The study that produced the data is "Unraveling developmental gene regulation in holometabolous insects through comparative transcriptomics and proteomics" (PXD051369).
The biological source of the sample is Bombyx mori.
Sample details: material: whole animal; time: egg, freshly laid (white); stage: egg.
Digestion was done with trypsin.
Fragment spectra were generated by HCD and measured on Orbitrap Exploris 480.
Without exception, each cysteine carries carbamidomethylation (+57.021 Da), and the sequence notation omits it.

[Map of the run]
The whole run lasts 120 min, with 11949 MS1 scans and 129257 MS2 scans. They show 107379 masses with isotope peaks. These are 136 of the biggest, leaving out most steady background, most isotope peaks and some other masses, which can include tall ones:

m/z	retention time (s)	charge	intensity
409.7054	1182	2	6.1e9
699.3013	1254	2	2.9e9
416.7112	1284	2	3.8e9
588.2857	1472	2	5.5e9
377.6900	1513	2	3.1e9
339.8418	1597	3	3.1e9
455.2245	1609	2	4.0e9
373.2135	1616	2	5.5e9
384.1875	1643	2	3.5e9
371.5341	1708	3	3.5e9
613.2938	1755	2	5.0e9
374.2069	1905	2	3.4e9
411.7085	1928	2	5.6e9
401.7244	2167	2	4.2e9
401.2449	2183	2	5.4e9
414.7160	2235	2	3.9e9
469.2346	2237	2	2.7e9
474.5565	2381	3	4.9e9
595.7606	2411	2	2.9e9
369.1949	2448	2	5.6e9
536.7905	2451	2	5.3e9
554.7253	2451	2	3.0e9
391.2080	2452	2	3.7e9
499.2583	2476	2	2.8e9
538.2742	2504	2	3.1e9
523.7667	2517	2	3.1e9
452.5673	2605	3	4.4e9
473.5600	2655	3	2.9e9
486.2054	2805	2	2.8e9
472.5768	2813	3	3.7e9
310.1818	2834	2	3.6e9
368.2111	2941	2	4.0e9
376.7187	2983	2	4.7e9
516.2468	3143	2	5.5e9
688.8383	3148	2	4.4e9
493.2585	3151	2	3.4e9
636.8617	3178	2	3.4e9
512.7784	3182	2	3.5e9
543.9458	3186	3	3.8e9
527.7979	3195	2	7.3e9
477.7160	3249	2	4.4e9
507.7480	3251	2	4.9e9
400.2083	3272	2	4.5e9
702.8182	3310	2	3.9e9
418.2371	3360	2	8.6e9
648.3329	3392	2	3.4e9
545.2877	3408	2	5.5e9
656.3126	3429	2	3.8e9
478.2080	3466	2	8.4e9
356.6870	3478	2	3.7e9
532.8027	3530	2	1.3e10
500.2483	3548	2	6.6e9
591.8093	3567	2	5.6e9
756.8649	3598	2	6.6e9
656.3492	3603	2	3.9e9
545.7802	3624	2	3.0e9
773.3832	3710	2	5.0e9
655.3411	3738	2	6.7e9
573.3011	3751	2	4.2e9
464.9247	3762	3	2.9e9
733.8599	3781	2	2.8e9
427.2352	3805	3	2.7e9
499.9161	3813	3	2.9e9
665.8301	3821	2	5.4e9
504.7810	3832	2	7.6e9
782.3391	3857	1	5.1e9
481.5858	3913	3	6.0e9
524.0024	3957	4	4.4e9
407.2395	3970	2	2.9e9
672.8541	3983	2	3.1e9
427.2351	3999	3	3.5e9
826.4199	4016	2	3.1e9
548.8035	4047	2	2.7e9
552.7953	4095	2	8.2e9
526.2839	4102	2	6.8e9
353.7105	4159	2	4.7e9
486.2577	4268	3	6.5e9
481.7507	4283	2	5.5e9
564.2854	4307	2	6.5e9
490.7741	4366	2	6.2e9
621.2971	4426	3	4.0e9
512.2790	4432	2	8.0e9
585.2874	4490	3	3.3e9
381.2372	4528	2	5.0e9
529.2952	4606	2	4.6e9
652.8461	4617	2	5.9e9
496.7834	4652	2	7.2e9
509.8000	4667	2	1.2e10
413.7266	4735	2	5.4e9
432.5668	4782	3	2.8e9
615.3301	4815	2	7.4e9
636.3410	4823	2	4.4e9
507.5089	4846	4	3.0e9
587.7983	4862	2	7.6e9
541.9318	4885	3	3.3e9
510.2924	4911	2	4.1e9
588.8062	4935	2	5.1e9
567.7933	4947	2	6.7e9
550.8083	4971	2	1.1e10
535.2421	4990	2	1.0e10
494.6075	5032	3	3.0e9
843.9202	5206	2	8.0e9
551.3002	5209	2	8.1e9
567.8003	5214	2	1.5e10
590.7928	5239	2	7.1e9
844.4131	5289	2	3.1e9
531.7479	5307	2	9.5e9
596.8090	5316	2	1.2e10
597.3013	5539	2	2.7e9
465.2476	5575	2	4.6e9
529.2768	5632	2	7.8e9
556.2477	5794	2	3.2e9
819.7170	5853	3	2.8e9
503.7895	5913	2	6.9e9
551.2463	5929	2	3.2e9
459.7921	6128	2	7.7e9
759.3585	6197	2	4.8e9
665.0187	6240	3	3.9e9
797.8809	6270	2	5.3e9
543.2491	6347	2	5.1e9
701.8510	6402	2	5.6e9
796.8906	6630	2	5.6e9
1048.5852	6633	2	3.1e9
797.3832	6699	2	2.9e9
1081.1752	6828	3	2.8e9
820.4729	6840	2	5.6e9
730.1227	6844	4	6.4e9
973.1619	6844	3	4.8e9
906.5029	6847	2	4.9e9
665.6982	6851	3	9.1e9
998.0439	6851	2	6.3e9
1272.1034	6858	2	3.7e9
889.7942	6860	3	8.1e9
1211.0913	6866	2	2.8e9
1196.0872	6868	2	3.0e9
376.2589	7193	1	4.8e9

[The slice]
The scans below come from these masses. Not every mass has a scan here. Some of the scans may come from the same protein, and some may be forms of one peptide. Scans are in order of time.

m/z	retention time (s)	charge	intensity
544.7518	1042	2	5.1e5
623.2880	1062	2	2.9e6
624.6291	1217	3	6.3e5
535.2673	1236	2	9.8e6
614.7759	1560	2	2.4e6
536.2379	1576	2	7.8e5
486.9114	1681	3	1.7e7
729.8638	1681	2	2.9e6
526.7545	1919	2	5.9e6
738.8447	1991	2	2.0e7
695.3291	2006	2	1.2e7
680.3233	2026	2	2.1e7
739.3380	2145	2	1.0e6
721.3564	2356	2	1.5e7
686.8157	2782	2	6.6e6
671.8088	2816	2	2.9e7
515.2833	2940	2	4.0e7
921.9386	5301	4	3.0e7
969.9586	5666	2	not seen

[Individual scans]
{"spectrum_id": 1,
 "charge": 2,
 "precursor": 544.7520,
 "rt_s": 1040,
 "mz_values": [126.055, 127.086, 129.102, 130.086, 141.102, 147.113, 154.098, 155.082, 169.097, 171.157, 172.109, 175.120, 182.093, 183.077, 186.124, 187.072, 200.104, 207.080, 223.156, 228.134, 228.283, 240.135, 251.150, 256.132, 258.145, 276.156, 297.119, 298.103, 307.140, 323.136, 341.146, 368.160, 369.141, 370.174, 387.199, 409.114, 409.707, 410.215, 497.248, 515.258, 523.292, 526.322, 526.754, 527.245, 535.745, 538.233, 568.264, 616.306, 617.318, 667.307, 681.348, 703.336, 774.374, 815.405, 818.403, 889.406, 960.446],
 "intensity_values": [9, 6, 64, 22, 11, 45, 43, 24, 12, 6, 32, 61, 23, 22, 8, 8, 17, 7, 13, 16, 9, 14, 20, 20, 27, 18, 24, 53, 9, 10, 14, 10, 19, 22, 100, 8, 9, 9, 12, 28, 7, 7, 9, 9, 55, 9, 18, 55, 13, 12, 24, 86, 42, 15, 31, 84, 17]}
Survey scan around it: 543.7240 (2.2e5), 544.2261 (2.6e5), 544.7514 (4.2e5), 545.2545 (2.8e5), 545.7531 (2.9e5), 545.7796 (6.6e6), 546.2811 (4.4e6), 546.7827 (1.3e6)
Explained peaks: y3 = 387.199 | y6 = 703.336 | y8 = 889.406 | y1 = 175.120 | precursor-H2O++ = 535.745 | y5 = 616.306 | b3-NH3 = 298.103 | y7 = 774.374 | a2 = 172.109 | y4 = 515.258 | b3-H2O = 297.119 | b2-H2O = 182.093 | y3-NH3 = 370.174 | b2-NH3 = 183.077 | b4-NH3 = 369.141 | y9 = 960.446 | b2 = 200.104 | internal QPD = 341.146 | y4-H2O = 497.248 | b4-H2O = 368.160 | internal AD = 187.072
Potential peptides:
1) QADASTQPDR | 0.99

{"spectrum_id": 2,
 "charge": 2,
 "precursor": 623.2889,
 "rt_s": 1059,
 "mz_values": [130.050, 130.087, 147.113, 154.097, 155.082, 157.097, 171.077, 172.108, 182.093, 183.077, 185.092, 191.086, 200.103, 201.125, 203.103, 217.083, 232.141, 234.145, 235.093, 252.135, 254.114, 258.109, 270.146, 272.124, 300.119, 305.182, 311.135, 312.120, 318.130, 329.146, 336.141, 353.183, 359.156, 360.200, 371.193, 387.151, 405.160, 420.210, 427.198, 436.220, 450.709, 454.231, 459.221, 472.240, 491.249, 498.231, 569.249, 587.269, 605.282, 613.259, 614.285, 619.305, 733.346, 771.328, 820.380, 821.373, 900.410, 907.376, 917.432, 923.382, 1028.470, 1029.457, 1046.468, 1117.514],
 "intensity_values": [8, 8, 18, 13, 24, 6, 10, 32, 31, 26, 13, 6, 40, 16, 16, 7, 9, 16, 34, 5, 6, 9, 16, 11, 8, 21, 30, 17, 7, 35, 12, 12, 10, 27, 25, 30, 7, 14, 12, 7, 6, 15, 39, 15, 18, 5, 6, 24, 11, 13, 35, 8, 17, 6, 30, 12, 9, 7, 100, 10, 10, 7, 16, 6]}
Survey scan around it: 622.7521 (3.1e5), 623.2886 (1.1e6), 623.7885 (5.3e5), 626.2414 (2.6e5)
Explained peaks: y9 = 917.432 | b2 = 200.103 | y9++ = 459.221 | b3 = 329.146 | precursor-H2O++ = 614.285 | a2 = 172.108 | b2-H2O = 182.093 | b3-H2O = 311.135 | y8 = 820.380 | b2-NH3 = 183.077 | y3 = 305.182 | y1 = 147.113 | y5 = 491.249 | b3-NH3 = 312.120 | y7 = 733.346 | y10 = 1046.468 | y2 = 234.145 | y4 = 420.210 | internal PS = 185.092 | internal PSNQAD = 613.259 | b9-H2O = 923.382 | y10-H2O = 1028.470 | internal ADA = 258.109 | y9-NH3 = 900.410 | y1-NH3 = 130.087 | y6 = 619.305 | y10-NH3 = 1029.457 | internal PS-CO = 157.097 | y9-NH3++ = 450.709 | y11 = 1117.514 | internal PSNQA = 498.231
Potential peptides:
1) QAEPSNQADASK | 0.99

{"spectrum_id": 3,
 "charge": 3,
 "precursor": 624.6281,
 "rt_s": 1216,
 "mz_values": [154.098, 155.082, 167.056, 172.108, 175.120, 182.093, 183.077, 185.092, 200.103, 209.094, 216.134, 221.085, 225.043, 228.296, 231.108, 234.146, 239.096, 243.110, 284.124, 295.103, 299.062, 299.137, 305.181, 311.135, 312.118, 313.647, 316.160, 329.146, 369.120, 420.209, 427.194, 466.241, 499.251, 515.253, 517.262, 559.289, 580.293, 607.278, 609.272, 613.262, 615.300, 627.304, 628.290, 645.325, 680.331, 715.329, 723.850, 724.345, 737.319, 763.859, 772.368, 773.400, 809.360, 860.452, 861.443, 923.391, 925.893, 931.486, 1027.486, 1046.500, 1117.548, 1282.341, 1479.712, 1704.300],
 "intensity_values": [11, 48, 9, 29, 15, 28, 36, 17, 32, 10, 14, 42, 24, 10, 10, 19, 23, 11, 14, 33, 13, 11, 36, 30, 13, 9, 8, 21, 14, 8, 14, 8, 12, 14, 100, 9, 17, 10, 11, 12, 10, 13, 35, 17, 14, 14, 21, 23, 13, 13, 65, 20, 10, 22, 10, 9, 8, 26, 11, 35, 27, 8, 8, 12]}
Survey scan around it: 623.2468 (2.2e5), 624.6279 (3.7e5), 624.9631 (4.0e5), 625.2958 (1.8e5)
Compared with scan 2, the neutral mass is about 626.30 Da heavier. Recurring here: scan 2's b2, b3, y2, y3 and y4. Shifted by that mass, divided by the ion's charge: that scan's y1 to 773.400 (y7 here), y5 to 1117.548 (y11 here), y9++ to 772.368 (y15++ here).
Explained peaks: y5 = 517.262 | y15++ = 772.368 | b2-NH3 = 183.077 | y3 = 305.181 | y10 = 1046.500 | y6-NH3 = 628.290 | b2 = 200.103 | b3-H2O = 311.135 | a2 = 172.108 | b2-H2O = 182.093 | y11 = 1117.548 | y9 = 931.486 | y8 = 860.452 | b3 = 329.146 | y14++ = 723.850 | y7 = 773.400 | y2 = 234.146 | internal PS = 185.092 | y6 = 645.325 | y2-H2O = 216.134 | y14-NH3++ = 715.329 | y13++ = 680.331 | y10-NH3++ = 515.253 | internal PSNQ = 427.194 | internal PDA = 284.124 | y15-NH3++ = 763.859 | y6-H2O = 627.304 | b3-NH3 = 312.118 | b7-H2O = 737.319 | y5-H2O = 499.251 | internal PSNQAD = 613.262 | internal NQ = 243.110 | internal PSN = 299.137 | b6-H2O = 609.272 | b9-H2O = 923.391 | y11++ = 559.289 | y9++ = 466.241 | y4 = 420.209
Potential peptides:
1) QAEPSNQADASKQPDASK | 0.99

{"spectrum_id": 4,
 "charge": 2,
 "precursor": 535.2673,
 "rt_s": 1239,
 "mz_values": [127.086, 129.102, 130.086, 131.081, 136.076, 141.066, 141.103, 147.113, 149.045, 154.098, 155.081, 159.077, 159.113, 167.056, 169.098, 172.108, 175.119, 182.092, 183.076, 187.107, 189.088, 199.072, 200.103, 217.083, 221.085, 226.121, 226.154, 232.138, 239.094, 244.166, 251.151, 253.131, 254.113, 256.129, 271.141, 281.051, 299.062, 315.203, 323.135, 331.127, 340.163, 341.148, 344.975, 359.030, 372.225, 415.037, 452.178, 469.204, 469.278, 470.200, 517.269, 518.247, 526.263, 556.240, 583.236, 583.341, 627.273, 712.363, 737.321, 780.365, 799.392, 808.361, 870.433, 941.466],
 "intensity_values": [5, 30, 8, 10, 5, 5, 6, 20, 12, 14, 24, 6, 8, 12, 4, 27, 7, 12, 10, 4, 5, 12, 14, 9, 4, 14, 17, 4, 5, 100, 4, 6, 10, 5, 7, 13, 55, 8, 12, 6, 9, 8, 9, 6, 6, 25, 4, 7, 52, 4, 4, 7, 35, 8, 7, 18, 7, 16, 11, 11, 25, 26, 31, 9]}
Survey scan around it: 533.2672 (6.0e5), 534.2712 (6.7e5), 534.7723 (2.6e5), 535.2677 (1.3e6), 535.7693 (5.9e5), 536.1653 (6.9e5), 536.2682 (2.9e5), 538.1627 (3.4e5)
Explained peaks: y2 = 244.166 | y5 = 469.278 | precursor-H2O++ = 526.263 | y9 = 870.433 | y1-H2O = 129.102 | a2 = 172.108 | b9-H2O = 808.361 | y8 = 799.392 | internal PG = 155.081 | y1 = 147.113 | y2-H2O = 226.154 | y7 = 712.363 | b2 = 200.103 | internal PGA = 226.121 | internal SE-H2O = 199.072 | b2-H2O = 182.092 | b8-H2O = 737.321 | internal AS-CO = 131.081 | b3-NH3 = 254.113 | b2-NH3 = 183.076 | y10 = 941.466 | b4-H2O = 340.163 | internal SE = 217.083 | y3 = 315.203 | y1-NH3 = 130.086 | b4-NH3 = 341.148 | b3 = 271.141 | b5-H2O = 469.204 | y4 = 372.225 | b3-H2O = 253.131 | internal AS = 159.077 | internal SEN = 331.127 | internal AP-CO = 141.103 | internal PG-CO = 127.086 | internal AS-H2O = 141.066 | internal SE-CO = 189.088 | internal AP = 169.098
Potential peptides:
1) QAASENPGAPK | 0.99

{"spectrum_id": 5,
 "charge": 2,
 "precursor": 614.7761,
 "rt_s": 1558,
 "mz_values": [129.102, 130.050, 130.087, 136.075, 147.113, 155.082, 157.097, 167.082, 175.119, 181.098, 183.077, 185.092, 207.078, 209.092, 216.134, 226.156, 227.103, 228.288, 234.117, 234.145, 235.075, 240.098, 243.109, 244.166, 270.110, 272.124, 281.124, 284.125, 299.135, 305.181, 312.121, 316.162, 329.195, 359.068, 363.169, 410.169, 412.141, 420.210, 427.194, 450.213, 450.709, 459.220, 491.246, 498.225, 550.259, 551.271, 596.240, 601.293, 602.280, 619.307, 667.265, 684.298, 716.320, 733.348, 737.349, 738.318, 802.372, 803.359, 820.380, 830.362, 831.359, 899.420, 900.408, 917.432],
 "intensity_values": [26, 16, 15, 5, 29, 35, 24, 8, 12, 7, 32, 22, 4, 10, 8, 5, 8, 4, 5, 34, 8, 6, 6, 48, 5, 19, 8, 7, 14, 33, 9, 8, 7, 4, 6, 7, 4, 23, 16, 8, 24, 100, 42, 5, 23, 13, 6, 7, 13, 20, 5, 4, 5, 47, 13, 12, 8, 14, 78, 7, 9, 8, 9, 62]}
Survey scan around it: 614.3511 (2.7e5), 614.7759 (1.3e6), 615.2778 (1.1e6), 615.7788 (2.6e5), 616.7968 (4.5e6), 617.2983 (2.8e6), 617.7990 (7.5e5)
Against scan 2, this peptide measures about 17.03 Da lighter. The peaks in common include that scan's y3, y4, y5, y6, y7, y8, y9 and y9++. Moved by the same mass: scan 2's b2 to 183.077, b3 to 312.121.
Explained peaks: y9++ = 459.220 | y8 = 820.380 | y9 = 917.432 | y7 = 733.348 | y5 = 491.246 | a2 = 155.082 | y2 = 234.145 | y3 = 305.181 | b2 = 183.077 | y1 = 147.113 | y1-H2O = 129.102 | internal PS-CO = 157.097 | y9-NH3++ = 450.709 | y4 = 420.210 | y11-H2O++ = 550.259 | internal PS = 185.092 | y6 = 619.307 | internal PSNQ = 427.194 | y1-NH3 = 130.087 | y8-NH3 = 803.359 | internal PSN = 299.135 | y6-NH3 = 602.280 | internal EP-H2O = 209.092 | y9-NH3 = 900.408 | b3 = 312.121 | internal PSN-H2O = 281.124 | internal EP = 227.103 | y8-H2O = 802.372 | y2-H2O = 216.134 | internal PS-H2O = 167.082 | y9-H2O = 899.420 | y9-H2O++ = 450.213 | a3 = 284.125 | y6-H2O = 601.293 | internal NQ = 243.109 | y7-NH3 = 716.320
Potential peptides:
1) (pyro)-QAEPSNQADASK | 0.99

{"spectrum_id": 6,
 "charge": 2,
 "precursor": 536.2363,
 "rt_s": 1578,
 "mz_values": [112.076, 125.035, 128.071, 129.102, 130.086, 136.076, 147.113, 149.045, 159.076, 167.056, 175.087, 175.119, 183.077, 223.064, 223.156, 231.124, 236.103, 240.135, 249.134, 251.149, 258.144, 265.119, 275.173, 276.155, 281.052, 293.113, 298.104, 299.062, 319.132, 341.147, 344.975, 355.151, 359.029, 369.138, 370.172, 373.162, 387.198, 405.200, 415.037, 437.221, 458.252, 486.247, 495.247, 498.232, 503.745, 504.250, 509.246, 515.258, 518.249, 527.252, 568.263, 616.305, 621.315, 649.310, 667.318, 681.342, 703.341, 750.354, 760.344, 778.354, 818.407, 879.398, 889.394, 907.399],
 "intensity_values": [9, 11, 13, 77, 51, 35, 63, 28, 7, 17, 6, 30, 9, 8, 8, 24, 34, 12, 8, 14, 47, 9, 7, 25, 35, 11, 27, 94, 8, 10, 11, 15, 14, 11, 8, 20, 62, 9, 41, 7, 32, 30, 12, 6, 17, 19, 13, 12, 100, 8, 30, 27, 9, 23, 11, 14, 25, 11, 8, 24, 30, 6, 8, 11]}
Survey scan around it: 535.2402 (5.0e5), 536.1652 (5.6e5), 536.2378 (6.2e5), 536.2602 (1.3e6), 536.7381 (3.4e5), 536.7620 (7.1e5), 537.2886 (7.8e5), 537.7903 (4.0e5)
Compared with scan 1, this peptide measures about 17.03 Da lighter. Shared peaks include scan 1's y1, y3, y4, y5, y6 and y8. Shifted by that mass: that scan's b2 to 183.077.
Explained peaks: y3 = 387.198 | y1 = 175.119 | b3 = 298.104 | y5 = 616.305 | y6 = 703.341 | y4 = 515.258 | b4 = 369.138 | a4 = 341.147 | b2 = 183.077 | y3-NH3 = 370.172 | y8 = 889.394 | y4-NH3 = 498.232
Potential peptides:
1) (pyro)-QADASTQPDR | 0.90

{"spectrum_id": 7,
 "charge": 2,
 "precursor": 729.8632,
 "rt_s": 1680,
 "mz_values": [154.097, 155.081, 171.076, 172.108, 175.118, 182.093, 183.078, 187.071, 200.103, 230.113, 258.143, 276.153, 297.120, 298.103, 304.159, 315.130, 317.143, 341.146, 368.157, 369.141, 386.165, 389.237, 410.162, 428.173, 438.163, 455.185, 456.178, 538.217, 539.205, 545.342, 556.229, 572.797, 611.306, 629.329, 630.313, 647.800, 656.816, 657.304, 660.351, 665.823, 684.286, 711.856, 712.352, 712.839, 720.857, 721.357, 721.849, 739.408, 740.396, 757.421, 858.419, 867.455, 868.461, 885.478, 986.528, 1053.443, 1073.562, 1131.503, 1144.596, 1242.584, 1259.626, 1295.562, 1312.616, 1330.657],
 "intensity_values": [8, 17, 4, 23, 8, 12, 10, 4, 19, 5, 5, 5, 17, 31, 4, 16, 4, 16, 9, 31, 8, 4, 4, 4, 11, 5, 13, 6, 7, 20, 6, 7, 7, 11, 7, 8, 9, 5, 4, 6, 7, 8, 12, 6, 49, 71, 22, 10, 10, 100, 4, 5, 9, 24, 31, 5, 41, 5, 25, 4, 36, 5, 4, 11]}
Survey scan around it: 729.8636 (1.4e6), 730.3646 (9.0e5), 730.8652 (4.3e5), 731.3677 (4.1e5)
Compared with scan 1, the neutral mass is about 370.22 Da heavier. Recurring here: that scan's b2. Shifted by that mass: that scan's y1 to 545.342 (y4 here), y3 to 757.421 (y6 here), y4 to 885.478 (y7 here), y5 to 986.528 (y8 here), y6 to 1073.562 (y9 here).
Explained peaks: y6 = 757.421 | precursor-NH3++ = 721.357 | precursor-H2O++ = 720.857 | y9 = 1073.562 | y11 = 1259.626 | y8 = 986.528 | b3-NH3 = 298.103 | b4-NH3 = 369.141 | y10 = 1144.596 | y7 = 885.478 | a2 = 172.108 | y4 = 545.342 | b2 = 200.103 | b3-H2O = 297.120 | b3 = 315.130 | internal QPD = 341.146 | b5-NH3 = 456.178 | b2-H2O = 182.093 | y12 = 1330.657 | y6-NH3 = 740.396 | y6-H2O = 739.408 | b2-NH3 = 183.078 | b12++ = 656.816 | b4-H2O = 368.157 | y7-NH3 = 868.461 | b12-H2O++ = 647.800 | b4 = 386.165 | b7-H2O = 684.286 | y11++ = 630.313 | y10++ = 572.797 | b6-H2O = 556.229 | y12++ = 665.823 | y7-H2O = 867.455 | internal TQ = 230.113 | b10-NH3 = 1053.443 | b5-H2O = 455.185 | y2-H2O = 258.143 | y2 = 276.153 | internal AD = 187.071 | y11-NH3 = 1242.584 | b12 = 1312.616 | y3 = 389.237 | internal STQ = 317.143
Potential peptides:
1) QADASTQPDRLEK | 0.99

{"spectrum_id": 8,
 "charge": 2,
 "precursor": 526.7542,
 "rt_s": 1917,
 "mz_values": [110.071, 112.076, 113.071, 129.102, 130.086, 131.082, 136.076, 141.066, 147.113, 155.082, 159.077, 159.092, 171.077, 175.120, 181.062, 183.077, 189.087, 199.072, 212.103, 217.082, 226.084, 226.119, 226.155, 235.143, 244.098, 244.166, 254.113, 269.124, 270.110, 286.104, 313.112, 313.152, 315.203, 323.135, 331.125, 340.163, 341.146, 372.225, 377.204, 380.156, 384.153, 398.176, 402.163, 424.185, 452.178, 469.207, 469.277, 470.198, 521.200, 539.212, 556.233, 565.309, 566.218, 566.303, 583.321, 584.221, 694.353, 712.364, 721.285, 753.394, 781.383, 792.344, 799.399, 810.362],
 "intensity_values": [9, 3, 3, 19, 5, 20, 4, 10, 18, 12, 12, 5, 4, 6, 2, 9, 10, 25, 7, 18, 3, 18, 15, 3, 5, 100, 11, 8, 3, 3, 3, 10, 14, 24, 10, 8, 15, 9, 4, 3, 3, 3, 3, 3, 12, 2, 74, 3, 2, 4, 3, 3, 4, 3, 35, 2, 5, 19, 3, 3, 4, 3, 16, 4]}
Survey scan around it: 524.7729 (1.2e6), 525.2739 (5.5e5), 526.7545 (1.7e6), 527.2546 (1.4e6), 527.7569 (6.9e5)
Relative to scan 4, the neutral mass is about 17.03 Da lighter. Shared peaks include scan 4's y1, y2, y3, y4, y5, y7 and y8. Moved by the same mass: that scan's b2 to 183.077, b3 to 254.113.
Explained peaks: y2 = 244.166 | y5 = 469.277 | y6 = 583.321 | internal SE-H2O = 199.072 | b4-H2O = 323.135 | internal AS-CO = 131.082 | y7 = 712.364 | y1-H2O = 129.102 | a3 = 226.119 | y1 = 147.113 | internal SE = 217.082 | y8 = 799.399 | b4 = 341.146 | y2-H2O = 226.155 | y3 = 315.203 | internal AS = 159.077 | a2 = 155.082 | b5-H2O = 452.178 | b3 = 254.113 | internal AS-H2O = 141.066 | internal SE-CO = 189.087 | internal SEN = 331.125 | a4 = 313.152 | b2 = 183.077 | y4 = 372.225 | internal NPGA = 340.163 | internal NPG = 269.124 | internal NP = 212.103 | y7-H2O = 694.353 | y1-NH3 = 130.086 | b6-H2O = 566.218 | y8-H2O = 781.383 | internal SEN-H2O = 313.112 | b8-NH3 = 721.285 | y5++ = 235.143 | internal ASEN = 402.163
Potential peptides:
1) (pyro)-QAASENPGAPK | 0.99

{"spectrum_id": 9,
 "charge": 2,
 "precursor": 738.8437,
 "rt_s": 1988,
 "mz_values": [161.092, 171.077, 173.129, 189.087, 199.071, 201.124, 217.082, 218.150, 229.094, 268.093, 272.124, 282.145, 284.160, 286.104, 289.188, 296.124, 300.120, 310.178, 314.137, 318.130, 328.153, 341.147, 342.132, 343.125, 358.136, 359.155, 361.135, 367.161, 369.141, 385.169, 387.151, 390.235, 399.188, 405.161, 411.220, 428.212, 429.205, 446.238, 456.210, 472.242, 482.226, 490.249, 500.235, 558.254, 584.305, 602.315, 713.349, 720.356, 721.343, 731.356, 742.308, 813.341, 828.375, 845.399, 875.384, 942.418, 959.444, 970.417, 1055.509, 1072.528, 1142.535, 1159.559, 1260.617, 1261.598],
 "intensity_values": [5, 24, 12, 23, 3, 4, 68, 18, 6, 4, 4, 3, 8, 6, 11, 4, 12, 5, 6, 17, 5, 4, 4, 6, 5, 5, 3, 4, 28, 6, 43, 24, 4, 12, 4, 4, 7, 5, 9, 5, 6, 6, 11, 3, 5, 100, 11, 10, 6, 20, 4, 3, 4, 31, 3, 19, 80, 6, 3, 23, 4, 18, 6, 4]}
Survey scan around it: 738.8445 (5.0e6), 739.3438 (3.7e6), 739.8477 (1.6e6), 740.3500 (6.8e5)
Explained peaks: y6 = 602.315 | y9 = 959.444 | b2 = 217.082 | b4-H2O = 387.151 | y8 = 845.399 | y4 = 390.235 | a2 = 189.087 | y10 = 1072.528 | y7 = 731.356 | y9-NH3 = 942.418 | y11 = 1159.559 | y2 = 218.150 | b3 = 318.130 | b3-H2O = 300.120 | b4 = 405.161 | y7-H2O = 713.349 | y3 = 289.188 | b5-H2O = 500.235 | internal PDTAA = 456.210 | internal PDTA = 385.169 | y12 = 1260.617 | internal PDT = 314.137 | internal NN = 229.094 | y6-H2O = 584.305 | internal NNE = 358.136 | internal DTAA = 359.155 | y2-NH3 = 201.124 | y11-NH3 = 1142.535 | y8-NH3 = 828.375 | internal NEP = 341.147 | internal PDT-H2O = 296.124 | internal EPD = 342.132 | b2-H2O = 199.071 | y10-NH3 = 1055.509
Potential peptides:
1) TDTSINNEPDTAAK | 0.99

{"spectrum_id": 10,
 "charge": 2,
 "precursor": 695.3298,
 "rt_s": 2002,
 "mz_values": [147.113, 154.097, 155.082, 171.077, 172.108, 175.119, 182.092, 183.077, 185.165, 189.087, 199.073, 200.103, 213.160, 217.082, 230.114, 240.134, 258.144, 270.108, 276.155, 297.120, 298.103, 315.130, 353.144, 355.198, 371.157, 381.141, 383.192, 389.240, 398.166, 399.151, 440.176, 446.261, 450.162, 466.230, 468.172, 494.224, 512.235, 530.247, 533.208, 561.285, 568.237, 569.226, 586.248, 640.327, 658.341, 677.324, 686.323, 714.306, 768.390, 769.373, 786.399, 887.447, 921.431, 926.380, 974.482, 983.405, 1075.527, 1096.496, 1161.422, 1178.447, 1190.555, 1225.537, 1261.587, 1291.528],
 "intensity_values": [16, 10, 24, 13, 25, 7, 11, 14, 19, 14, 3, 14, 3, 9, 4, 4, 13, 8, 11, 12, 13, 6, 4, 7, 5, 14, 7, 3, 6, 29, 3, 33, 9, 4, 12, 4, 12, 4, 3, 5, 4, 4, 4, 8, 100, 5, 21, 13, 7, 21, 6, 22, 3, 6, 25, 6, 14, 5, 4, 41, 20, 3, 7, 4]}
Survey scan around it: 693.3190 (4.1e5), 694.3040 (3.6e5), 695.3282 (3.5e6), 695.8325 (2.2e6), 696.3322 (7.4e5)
Explained peaks: y6 = 658.341 | y4 = 446.261 | b4-NH3 = 399.151 | a2 = 172.108 | y9 = 974.482 | y8 = 887.447 | precursor-H2O++ = 686.323 | y7-NH3 = 769.373 | y11 = 1190.555 | y1 = 147.113 | b2 = 200.103 | internal TS = 189.087 | y10 = 1075.527 | b2-NH3 = 183.077 | internal TS-H2O = 171.077 | y2-H2O = 258.144 | b3-NH3 = 298.103 | b7-H2O = 714.306 | internal PDGLE = 512.235 | b3-H2O = 297.120 | b2-H2O = 182.092 | y2 = 276.155 | internal DT = 217.082 | y6-H2O = 640.327 | internal PDG = 270.108 | internal PDGL = 383.192 | y7-H2O = 768.390 | y12 = 1261.587 | b10-H2O = 983.405 | b9-H2O = 926.380 | y7 = 786.399 | b4-H2O = 398.166 | b3 = 315.130 | y5 = 561.285 | b11-H2O = 1096.496 | b6-H2O = 586.248 | internal TQ = 230.114 | b12-H2O = 1225.537 | internal DT-H2O = 199.073 | y3 = 389.240
Potential peptides:
1) QADTSTQPDGLEK | 0.99

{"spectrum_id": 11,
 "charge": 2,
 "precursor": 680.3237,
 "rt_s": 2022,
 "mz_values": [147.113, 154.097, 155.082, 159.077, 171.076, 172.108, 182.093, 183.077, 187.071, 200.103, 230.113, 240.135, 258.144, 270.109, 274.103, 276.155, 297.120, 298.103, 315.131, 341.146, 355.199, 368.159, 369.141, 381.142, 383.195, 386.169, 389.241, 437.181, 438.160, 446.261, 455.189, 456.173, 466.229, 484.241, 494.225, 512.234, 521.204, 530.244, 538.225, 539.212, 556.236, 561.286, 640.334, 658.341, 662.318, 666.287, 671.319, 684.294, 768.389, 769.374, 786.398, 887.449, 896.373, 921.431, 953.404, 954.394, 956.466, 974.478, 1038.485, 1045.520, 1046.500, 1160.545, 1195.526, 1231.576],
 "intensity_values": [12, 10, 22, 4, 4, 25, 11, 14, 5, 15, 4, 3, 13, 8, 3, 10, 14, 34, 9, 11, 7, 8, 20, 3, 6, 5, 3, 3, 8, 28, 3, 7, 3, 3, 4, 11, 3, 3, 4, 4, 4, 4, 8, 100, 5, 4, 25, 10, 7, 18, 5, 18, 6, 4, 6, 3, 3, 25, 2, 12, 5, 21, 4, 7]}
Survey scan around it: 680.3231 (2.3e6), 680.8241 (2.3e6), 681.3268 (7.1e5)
Explained peaks: y6 = 658.341 | b3-NH3 = 298.103 | y4 = 446.261 | precursor-H2O++ = 671.319 | a2 = 172.108 | y9 = 974.478 | y11 = 1160.545 | b4-NH3 = 369.141 | y8 = 887.449 | y7-NH3 = 769.374 | b2 = 200.103 | b3-H2O = 297.120 | b2-NH3 = 183.077 | y2-H2O = 258.144 | y1 = 147.113 | y10 = 1045.520 | internal PDGLE = 512.234 | internal QPD = 341.146 | b2-H2O = 182.093 | b7-H2O = 684.294 | y2 = 276.155 | b3 = 315.131 | b4-H2O = 368.159 | y6-H2O = 640.334 | internal PDG = 270.109 | b5-NH3 = 456.173 | y12 = 1231.576 | y7-H2O = 768.389 | b9-H2O = 896.373 | internal PDGL = 383.195 | b10-H2O = 953.404 | y7 = 786.398 | b4 = 386.169 | internal AD = 187.071 | y5 = 561.286 | internal TQ = 230.113 | b6-H2O = 556.236 | b12-H2O = 1195.526 | internal AS = 159.077 | b5-H2O = 455.189 | y9-H2O = 956.466 | internal DAS = 274.103 | y3 = 389.241
Potential peptides:
1) QADASTQPDGLEK | 0.99

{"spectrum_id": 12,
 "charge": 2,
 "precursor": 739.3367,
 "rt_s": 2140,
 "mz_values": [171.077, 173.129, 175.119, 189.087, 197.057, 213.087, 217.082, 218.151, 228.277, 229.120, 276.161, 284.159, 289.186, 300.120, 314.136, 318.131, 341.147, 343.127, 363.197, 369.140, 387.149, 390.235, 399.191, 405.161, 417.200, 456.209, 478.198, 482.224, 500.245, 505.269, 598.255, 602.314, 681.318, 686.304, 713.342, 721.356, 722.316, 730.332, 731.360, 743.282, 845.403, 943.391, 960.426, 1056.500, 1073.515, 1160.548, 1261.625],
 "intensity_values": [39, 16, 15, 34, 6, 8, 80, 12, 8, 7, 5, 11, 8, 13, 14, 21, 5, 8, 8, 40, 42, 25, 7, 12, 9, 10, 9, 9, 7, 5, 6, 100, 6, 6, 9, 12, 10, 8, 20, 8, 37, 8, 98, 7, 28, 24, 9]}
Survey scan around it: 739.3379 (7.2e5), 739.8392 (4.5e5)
Against scan 9, the neutral mass is about 0.99 Da heavier. Shared peaks include that scan's b3, b4, y2, y3, y4, y6, y7 and y8. Moved by the same mass: scan 9's y9 to 960.426, y10 to 1073.515, y11 to 1160.548.
Explained peaks: y6 = 602.314 | y9 = 960.426 | b2 = 217.082 | b4-H2O = 387.149 | y8 = 845.403 | a2 = 189.087 | y10 = 1073.515 | y4 = 390.235 | y11 = 1160.548 | b3 = 318.131 | y7 = 731.360 | internal PDT = 314.136 | b3-H2O = 300.120 | y2 = 218.151 | b4 = 405.161 | internal PDTAA = 456.209 | internal DTSI = 417.200 | y7-H2O = 713.342 | y3 = 289.186 | internal PD = 213.087 | precursor-H2O++ = 730.332 | internal IN(deam) = 229.120 | internal NEP = 341.147 | y5 = 505.269
Potential peptides:
1) TDTSIN(deam)NEPDTAAK | 0.95

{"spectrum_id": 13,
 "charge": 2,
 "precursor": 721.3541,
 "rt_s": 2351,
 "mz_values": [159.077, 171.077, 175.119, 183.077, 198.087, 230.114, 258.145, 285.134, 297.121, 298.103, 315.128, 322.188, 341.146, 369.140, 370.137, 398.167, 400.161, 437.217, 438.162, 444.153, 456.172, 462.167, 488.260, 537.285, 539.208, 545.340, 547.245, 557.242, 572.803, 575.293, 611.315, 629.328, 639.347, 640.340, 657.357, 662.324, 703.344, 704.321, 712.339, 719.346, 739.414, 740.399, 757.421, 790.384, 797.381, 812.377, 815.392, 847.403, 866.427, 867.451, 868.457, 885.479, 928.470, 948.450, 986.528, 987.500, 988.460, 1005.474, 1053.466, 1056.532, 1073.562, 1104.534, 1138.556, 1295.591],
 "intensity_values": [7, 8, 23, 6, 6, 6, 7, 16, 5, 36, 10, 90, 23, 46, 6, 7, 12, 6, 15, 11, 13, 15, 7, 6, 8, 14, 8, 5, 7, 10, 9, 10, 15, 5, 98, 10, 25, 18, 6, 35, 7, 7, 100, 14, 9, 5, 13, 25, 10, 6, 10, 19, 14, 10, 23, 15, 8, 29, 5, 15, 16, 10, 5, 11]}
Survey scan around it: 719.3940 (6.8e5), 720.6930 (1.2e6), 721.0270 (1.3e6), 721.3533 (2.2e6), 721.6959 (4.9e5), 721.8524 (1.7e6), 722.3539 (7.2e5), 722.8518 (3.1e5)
Against scan 7, the neutral mass is about 17.02 Da lighter. The peaks in common include that scan's y4, y6, y7, y8, y9 and y10++. Shifted by that mass: that scan's b3 to 298.103, b4 to 369.140, b12 to 1295.591.
Explained peaks: y6 = 757.421 | b4 = 369.140 | b3 = 298.103 | a4 = 341.146 | y8 = 986.528 | y7 = 885.479 | y9 = 1073.562 | y9-NH3 = 1056.532 | b5-H2O = 438.162 | y4 = 545.340 | b5 = 456.172 | b12 = 1295.591 | y7-NH3 = 868.457 | internal PDRLE = 611.315 | b6-H2O = 539.208 | y6-NH3 = 740.399 | y10++ = 572.803 | y2-H2O = 258.145 | y6-H2O = 739.414 | b2 = 183.077 | precursor-H2O++ = 712.339 | y9++ = 537.285 | b10 = 1053.466
Potential peptides:
1) (pyro)-QADASTQPDRLEK | 0.90
Likely also present: KSPTADQSIQVGTGAGSSGQQR (3+, m/z 720.69): y1 = 175.119 | y4 = 488.260 | y5 = 575.293 | y6 = 662.324 | y7 = 719.346 | y8 = 790.384 | b8 = 815.392 | y9 = 847.403 | b9 = 928.470 | y10 = 948.450 | y11 = 1005.474 | y12 = 1104.534

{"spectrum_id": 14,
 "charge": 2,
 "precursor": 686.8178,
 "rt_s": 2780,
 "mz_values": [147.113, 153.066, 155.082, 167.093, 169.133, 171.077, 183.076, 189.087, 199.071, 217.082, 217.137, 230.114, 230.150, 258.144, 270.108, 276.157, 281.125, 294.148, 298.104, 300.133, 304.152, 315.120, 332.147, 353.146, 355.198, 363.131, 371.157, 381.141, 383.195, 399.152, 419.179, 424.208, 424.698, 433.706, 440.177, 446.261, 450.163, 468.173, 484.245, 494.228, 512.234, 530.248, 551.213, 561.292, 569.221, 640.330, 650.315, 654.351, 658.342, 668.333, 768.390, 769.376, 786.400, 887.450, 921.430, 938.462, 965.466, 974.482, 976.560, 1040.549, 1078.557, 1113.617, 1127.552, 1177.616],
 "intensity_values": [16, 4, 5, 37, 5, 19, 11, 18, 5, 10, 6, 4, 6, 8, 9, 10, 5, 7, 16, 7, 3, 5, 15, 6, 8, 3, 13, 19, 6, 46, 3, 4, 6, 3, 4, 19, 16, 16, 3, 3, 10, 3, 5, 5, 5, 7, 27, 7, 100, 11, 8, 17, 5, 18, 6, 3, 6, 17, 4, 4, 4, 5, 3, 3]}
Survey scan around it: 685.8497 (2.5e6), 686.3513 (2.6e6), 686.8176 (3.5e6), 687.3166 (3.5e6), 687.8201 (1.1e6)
Relative to scan 10, the neutral mass is about 17.02 Da lighter. Recurring here: scan 10's y1, y2, y4, y5, y6, y7, y8 and y9. Moved by the same mass: that scan's b2 to 183.076, b3 to 298.104.
Explained peaks: y6 = 658.342 | b4 = 399.152 | y4 = 446.261 | internal TS-H2O = 171.077 | b4-H2O = 381.141 | internal TS = 189.087 | y8 = 887.450 | y7-NH3 = 769.376 | y9 = 974.482 | y1 = 147.113 | b5-H2O = 468.173 | b3 = 298.104 | a4 = 371.157 | b2 = 183.076 | internal PDGLE = 512.234 | internal DT = 217.082 | y2 = 276.157 | a3 = 270.108 | y7-H2O = 768.390 | y2-H2O = 258.144 | y6-H2O = 640.330 | internal PDGL = 383.195 | a2 = 155.082 | y7 = 786.400 | y5 = 561.292 | internal DT-H2O = 199.071 | b6-H2O = 569.221 | internal TQ = 230.114
Potential peptides:
1) (pyro)-QADTSTQPDGLEK | 0.99

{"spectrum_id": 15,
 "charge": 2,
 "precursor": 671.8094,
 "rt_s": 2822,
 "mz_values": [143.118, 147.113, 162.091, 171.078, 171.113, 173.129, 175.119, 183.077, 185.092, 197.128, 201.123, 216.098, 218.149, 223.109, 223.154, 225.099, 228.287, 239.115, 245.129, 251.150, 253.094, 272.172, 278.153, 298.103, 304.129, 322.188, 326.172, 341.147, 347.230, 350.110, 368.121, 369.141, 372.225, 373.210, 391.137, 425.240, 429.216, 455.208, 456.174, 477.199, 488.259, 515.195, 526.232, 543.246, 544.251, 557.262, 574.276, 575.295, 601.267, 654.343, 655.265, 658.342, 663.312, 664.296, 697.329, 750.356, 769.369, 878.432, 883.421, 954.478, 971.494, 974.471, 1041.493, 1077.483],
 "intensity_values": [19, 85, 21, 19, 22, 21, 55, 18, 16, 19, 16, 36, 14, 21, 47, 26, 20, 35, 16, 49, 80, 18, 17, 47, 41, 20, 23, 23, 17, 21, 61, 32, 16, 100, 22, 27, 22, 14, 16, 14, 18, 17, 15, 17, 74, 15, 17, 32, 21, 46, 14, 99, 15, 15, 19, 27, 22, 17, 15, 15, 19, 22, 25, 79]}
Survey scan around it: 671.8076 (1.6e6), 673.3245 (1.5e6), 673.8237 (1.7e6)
Compared with scan 11, this peptide measures about 17.03 Da lighter. Recurring here: that scan's y1, y6 and y9. Moved by the same mass: scan 11's b2 to 183.077, b3 to 298.103, b4 to 369.141.
Explained peaks: y6 = 658.342 | y1 = 147.113 | b3 = 298.103 | b4 = 369.141 | a4 = 341.147 | y9 = 974.471 | y7-NH3 = 769.369 | b2 = 183.077 | b5 = 456.174
Potential peptides:
1) (pyro)-QADASTQPDGLEK | 0.98

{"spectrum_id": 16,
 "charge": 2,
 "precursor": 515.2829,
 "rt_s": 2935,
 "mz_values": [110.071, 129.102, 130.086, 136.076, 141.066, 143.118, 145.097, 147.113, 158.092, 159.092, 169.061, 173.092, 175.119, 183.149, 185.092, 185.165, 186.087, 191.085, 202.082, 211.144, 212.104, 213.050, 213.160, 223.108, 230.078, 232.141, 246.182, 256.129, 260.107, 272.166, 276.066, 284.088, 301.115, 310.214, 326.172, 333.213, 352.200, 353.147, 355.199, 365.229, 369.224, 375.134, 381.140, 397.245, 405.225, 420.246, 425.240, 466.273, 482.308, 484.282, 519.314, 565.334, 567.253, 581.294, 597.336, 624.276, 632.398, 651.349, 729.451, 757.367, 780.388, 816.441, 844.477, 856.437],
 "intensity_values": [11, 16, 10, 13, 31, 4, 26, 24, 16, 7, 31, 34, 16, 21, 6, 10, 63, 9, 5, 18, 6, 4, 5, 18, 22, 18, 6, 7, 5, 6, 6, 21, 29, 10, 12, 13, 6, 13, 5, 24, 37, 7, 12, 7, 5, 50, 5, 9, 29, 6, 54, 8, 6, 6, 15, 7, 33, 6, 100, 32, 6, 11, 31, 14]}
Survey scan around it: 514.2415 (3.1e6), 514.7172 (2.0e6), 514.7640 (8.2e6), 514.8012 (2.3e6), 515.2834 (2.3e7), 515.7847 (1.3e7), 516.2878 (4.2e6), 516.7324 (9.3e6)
Explained peaks: y7 = 729.451 | b2 = 186.087 | y5 = 519.314 | y4 = 420.246 | y6 = 632.398 | y8 = 844.477 | b2-NH3 = 169.061 | b3 = 301.115 | y1 = 147.113 | y7++ = 365.229 | internal ND = 230.078 | internal PI-CO = 183.149 | b3-NH3 = 284.088 | internal PI = 211.144 | a2 = 158.092 | y1-H2O = 129.102 | y3 = 333.213 | b4-NH3 = 381.140 | internal DPI = 326.172 | internal PIV = 310.214 | y1-NH3 = 130.086 | internal IV-CO = 185.165 | internal PIVS = 397.245 | y2 = 246.182 | internal ND-CO = 202.082 | internal IV = 213.160 | internal DPIV = 425.240
Potential peptides:
1) ANDPIVSSVK | 0.99
Likely also present: TAVCDIPPR (2+, m/z 514.76): b2 = 173.092 | y1 = 175.119 | y3 = 369.224 | y4 = 482.308 | y5 = 597.336 | y6 = 757.367 | y7 = 856.437

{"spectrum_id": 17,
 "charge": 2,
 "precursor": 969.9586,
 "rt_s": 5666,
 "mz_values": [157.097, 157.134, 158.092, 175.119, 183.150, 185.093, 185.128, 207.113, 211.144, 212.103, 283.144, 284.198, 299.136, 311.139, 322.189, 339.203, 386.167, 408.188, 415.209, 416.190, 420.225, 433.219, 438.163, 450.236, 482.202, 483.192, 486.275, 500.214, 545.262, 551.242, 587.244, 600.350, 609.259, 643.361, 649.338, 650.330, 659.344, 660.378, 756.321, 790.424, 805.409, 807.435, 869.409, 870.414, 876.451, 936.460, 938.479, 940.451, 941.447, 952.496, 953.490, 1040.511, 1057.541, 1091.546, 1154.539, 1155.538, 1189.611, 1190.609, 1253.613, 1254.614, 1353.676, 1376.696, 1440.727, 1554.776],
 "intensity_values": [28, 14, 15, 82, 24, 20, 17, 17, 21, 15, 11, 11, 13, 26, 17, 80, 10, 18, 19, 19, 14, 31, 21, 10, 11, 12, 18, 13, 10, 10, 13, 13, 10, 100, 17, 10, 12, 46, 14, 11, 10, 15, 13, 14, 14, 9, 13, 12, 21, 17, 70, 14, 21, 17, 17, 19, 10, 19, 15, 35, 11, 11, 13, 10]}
Explained peaks: a2 = 157.097 | b2 = 185.093 | y10 isotope = 1155.538 | y10 = 1154.539 | y11 = 1253.613 | y6 = 756.321 | y8-CH4SO = 876.451 | y7 isotope = 870.414 | b5 = 500.214 | y7 = 869.409 | b3 = 299.136 | b6 = 587.244 | y8 = 940.451 | b5-NH3 = 483.192 | b5-H2O = 482.202 | y5 = 609.259 | y7-CH4SO = 805.409 | b4 = 386.167 | y11-CH4SO = 1189.611 | y5-CH4SO = 545.262
Potential peptides:
1) SPNSNSVVDVALFM(ox)DEAK | 0.99

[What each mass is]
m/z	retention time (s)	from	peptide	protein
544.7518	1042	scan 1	QADASTQPDR	Uncharacterized protein (A0A8R1WIC9)
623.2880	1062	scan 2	QAEPSNQADASK	Uncharacterized protein (A0A8R1WIC9)
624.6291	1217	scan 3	QAEPSNQADASKQPDASK	Uncharacterized protein (A0A8R1WIC9)
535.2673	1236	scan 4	QAASENPGAPK	Uncharacterized protein (A0A8R1WIC9)
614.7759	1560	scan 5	(pyro)-QAEPSNQADASK	Uncharacterized protein (A0A8R1WIC9)
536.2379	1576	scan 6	(pyro)-QADASTQPDR	Uncharacterized protein (A0A8R1WIC9)
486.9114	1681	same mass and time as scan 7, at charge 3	QADASTQPDRLEK	Uncharacterized protein (A0A8R1WIC9)
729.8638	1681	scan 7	QADASTQPDRLEK	Uncharacterized protein (A0A8R1WIC9)
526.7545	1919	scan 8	(pyro)-QAASENPGAPK	Uncharacterized protein (A0A8R1WIC9)
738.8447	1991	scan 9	TDTSINNEPDTAAK	Uncharacterized protein (A0A8R1WIC9)
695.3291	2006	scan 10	QADTSTQPDGLEK	Uncharacterized protein (A0A8R1WIC9)
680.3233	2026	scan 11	QADASTQPDGLEK	Uncharacterized protein (A0A8R1WIC9)
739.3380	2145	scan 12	TDTSIN(deam)NEPDTAAK	Uncharacterized protein (A0A8R1WIC9)
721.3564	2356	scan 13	(pyro)-QADASTQPDRLEK	Uncharacterized protein (A0A8R1WIC9)
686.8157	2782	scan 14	(pyro)-QADTSTQPDGLEK	Uncharacterized protein (A0A8R1WIC9)
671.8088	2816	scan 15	(pyro)-QADASTQPDGLEK	Uncharacterized protein (A0A8R1WIC9)
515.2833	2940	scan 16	ANDPIVSSVK	Uncharacterized protein (A0A8R1WIC9)
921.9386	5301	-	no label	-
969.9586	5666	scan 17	SPNSNSVVDVALFM(ox)DEAK	Uncharacterized protein (A0A8R1WIC9)

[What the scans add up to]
- Scans 1, 2, 3, 4, 5, 6, 7, 8, 9, 10, 11, 12, 13, 14, 15, 16 and 17: 10 peptides of Uncharacterized protein (101744109, A0A8R1WIC9). These scans cover residues 140-181, 262-274, 298-310, 328-340 and 412-440 of its 544 residues.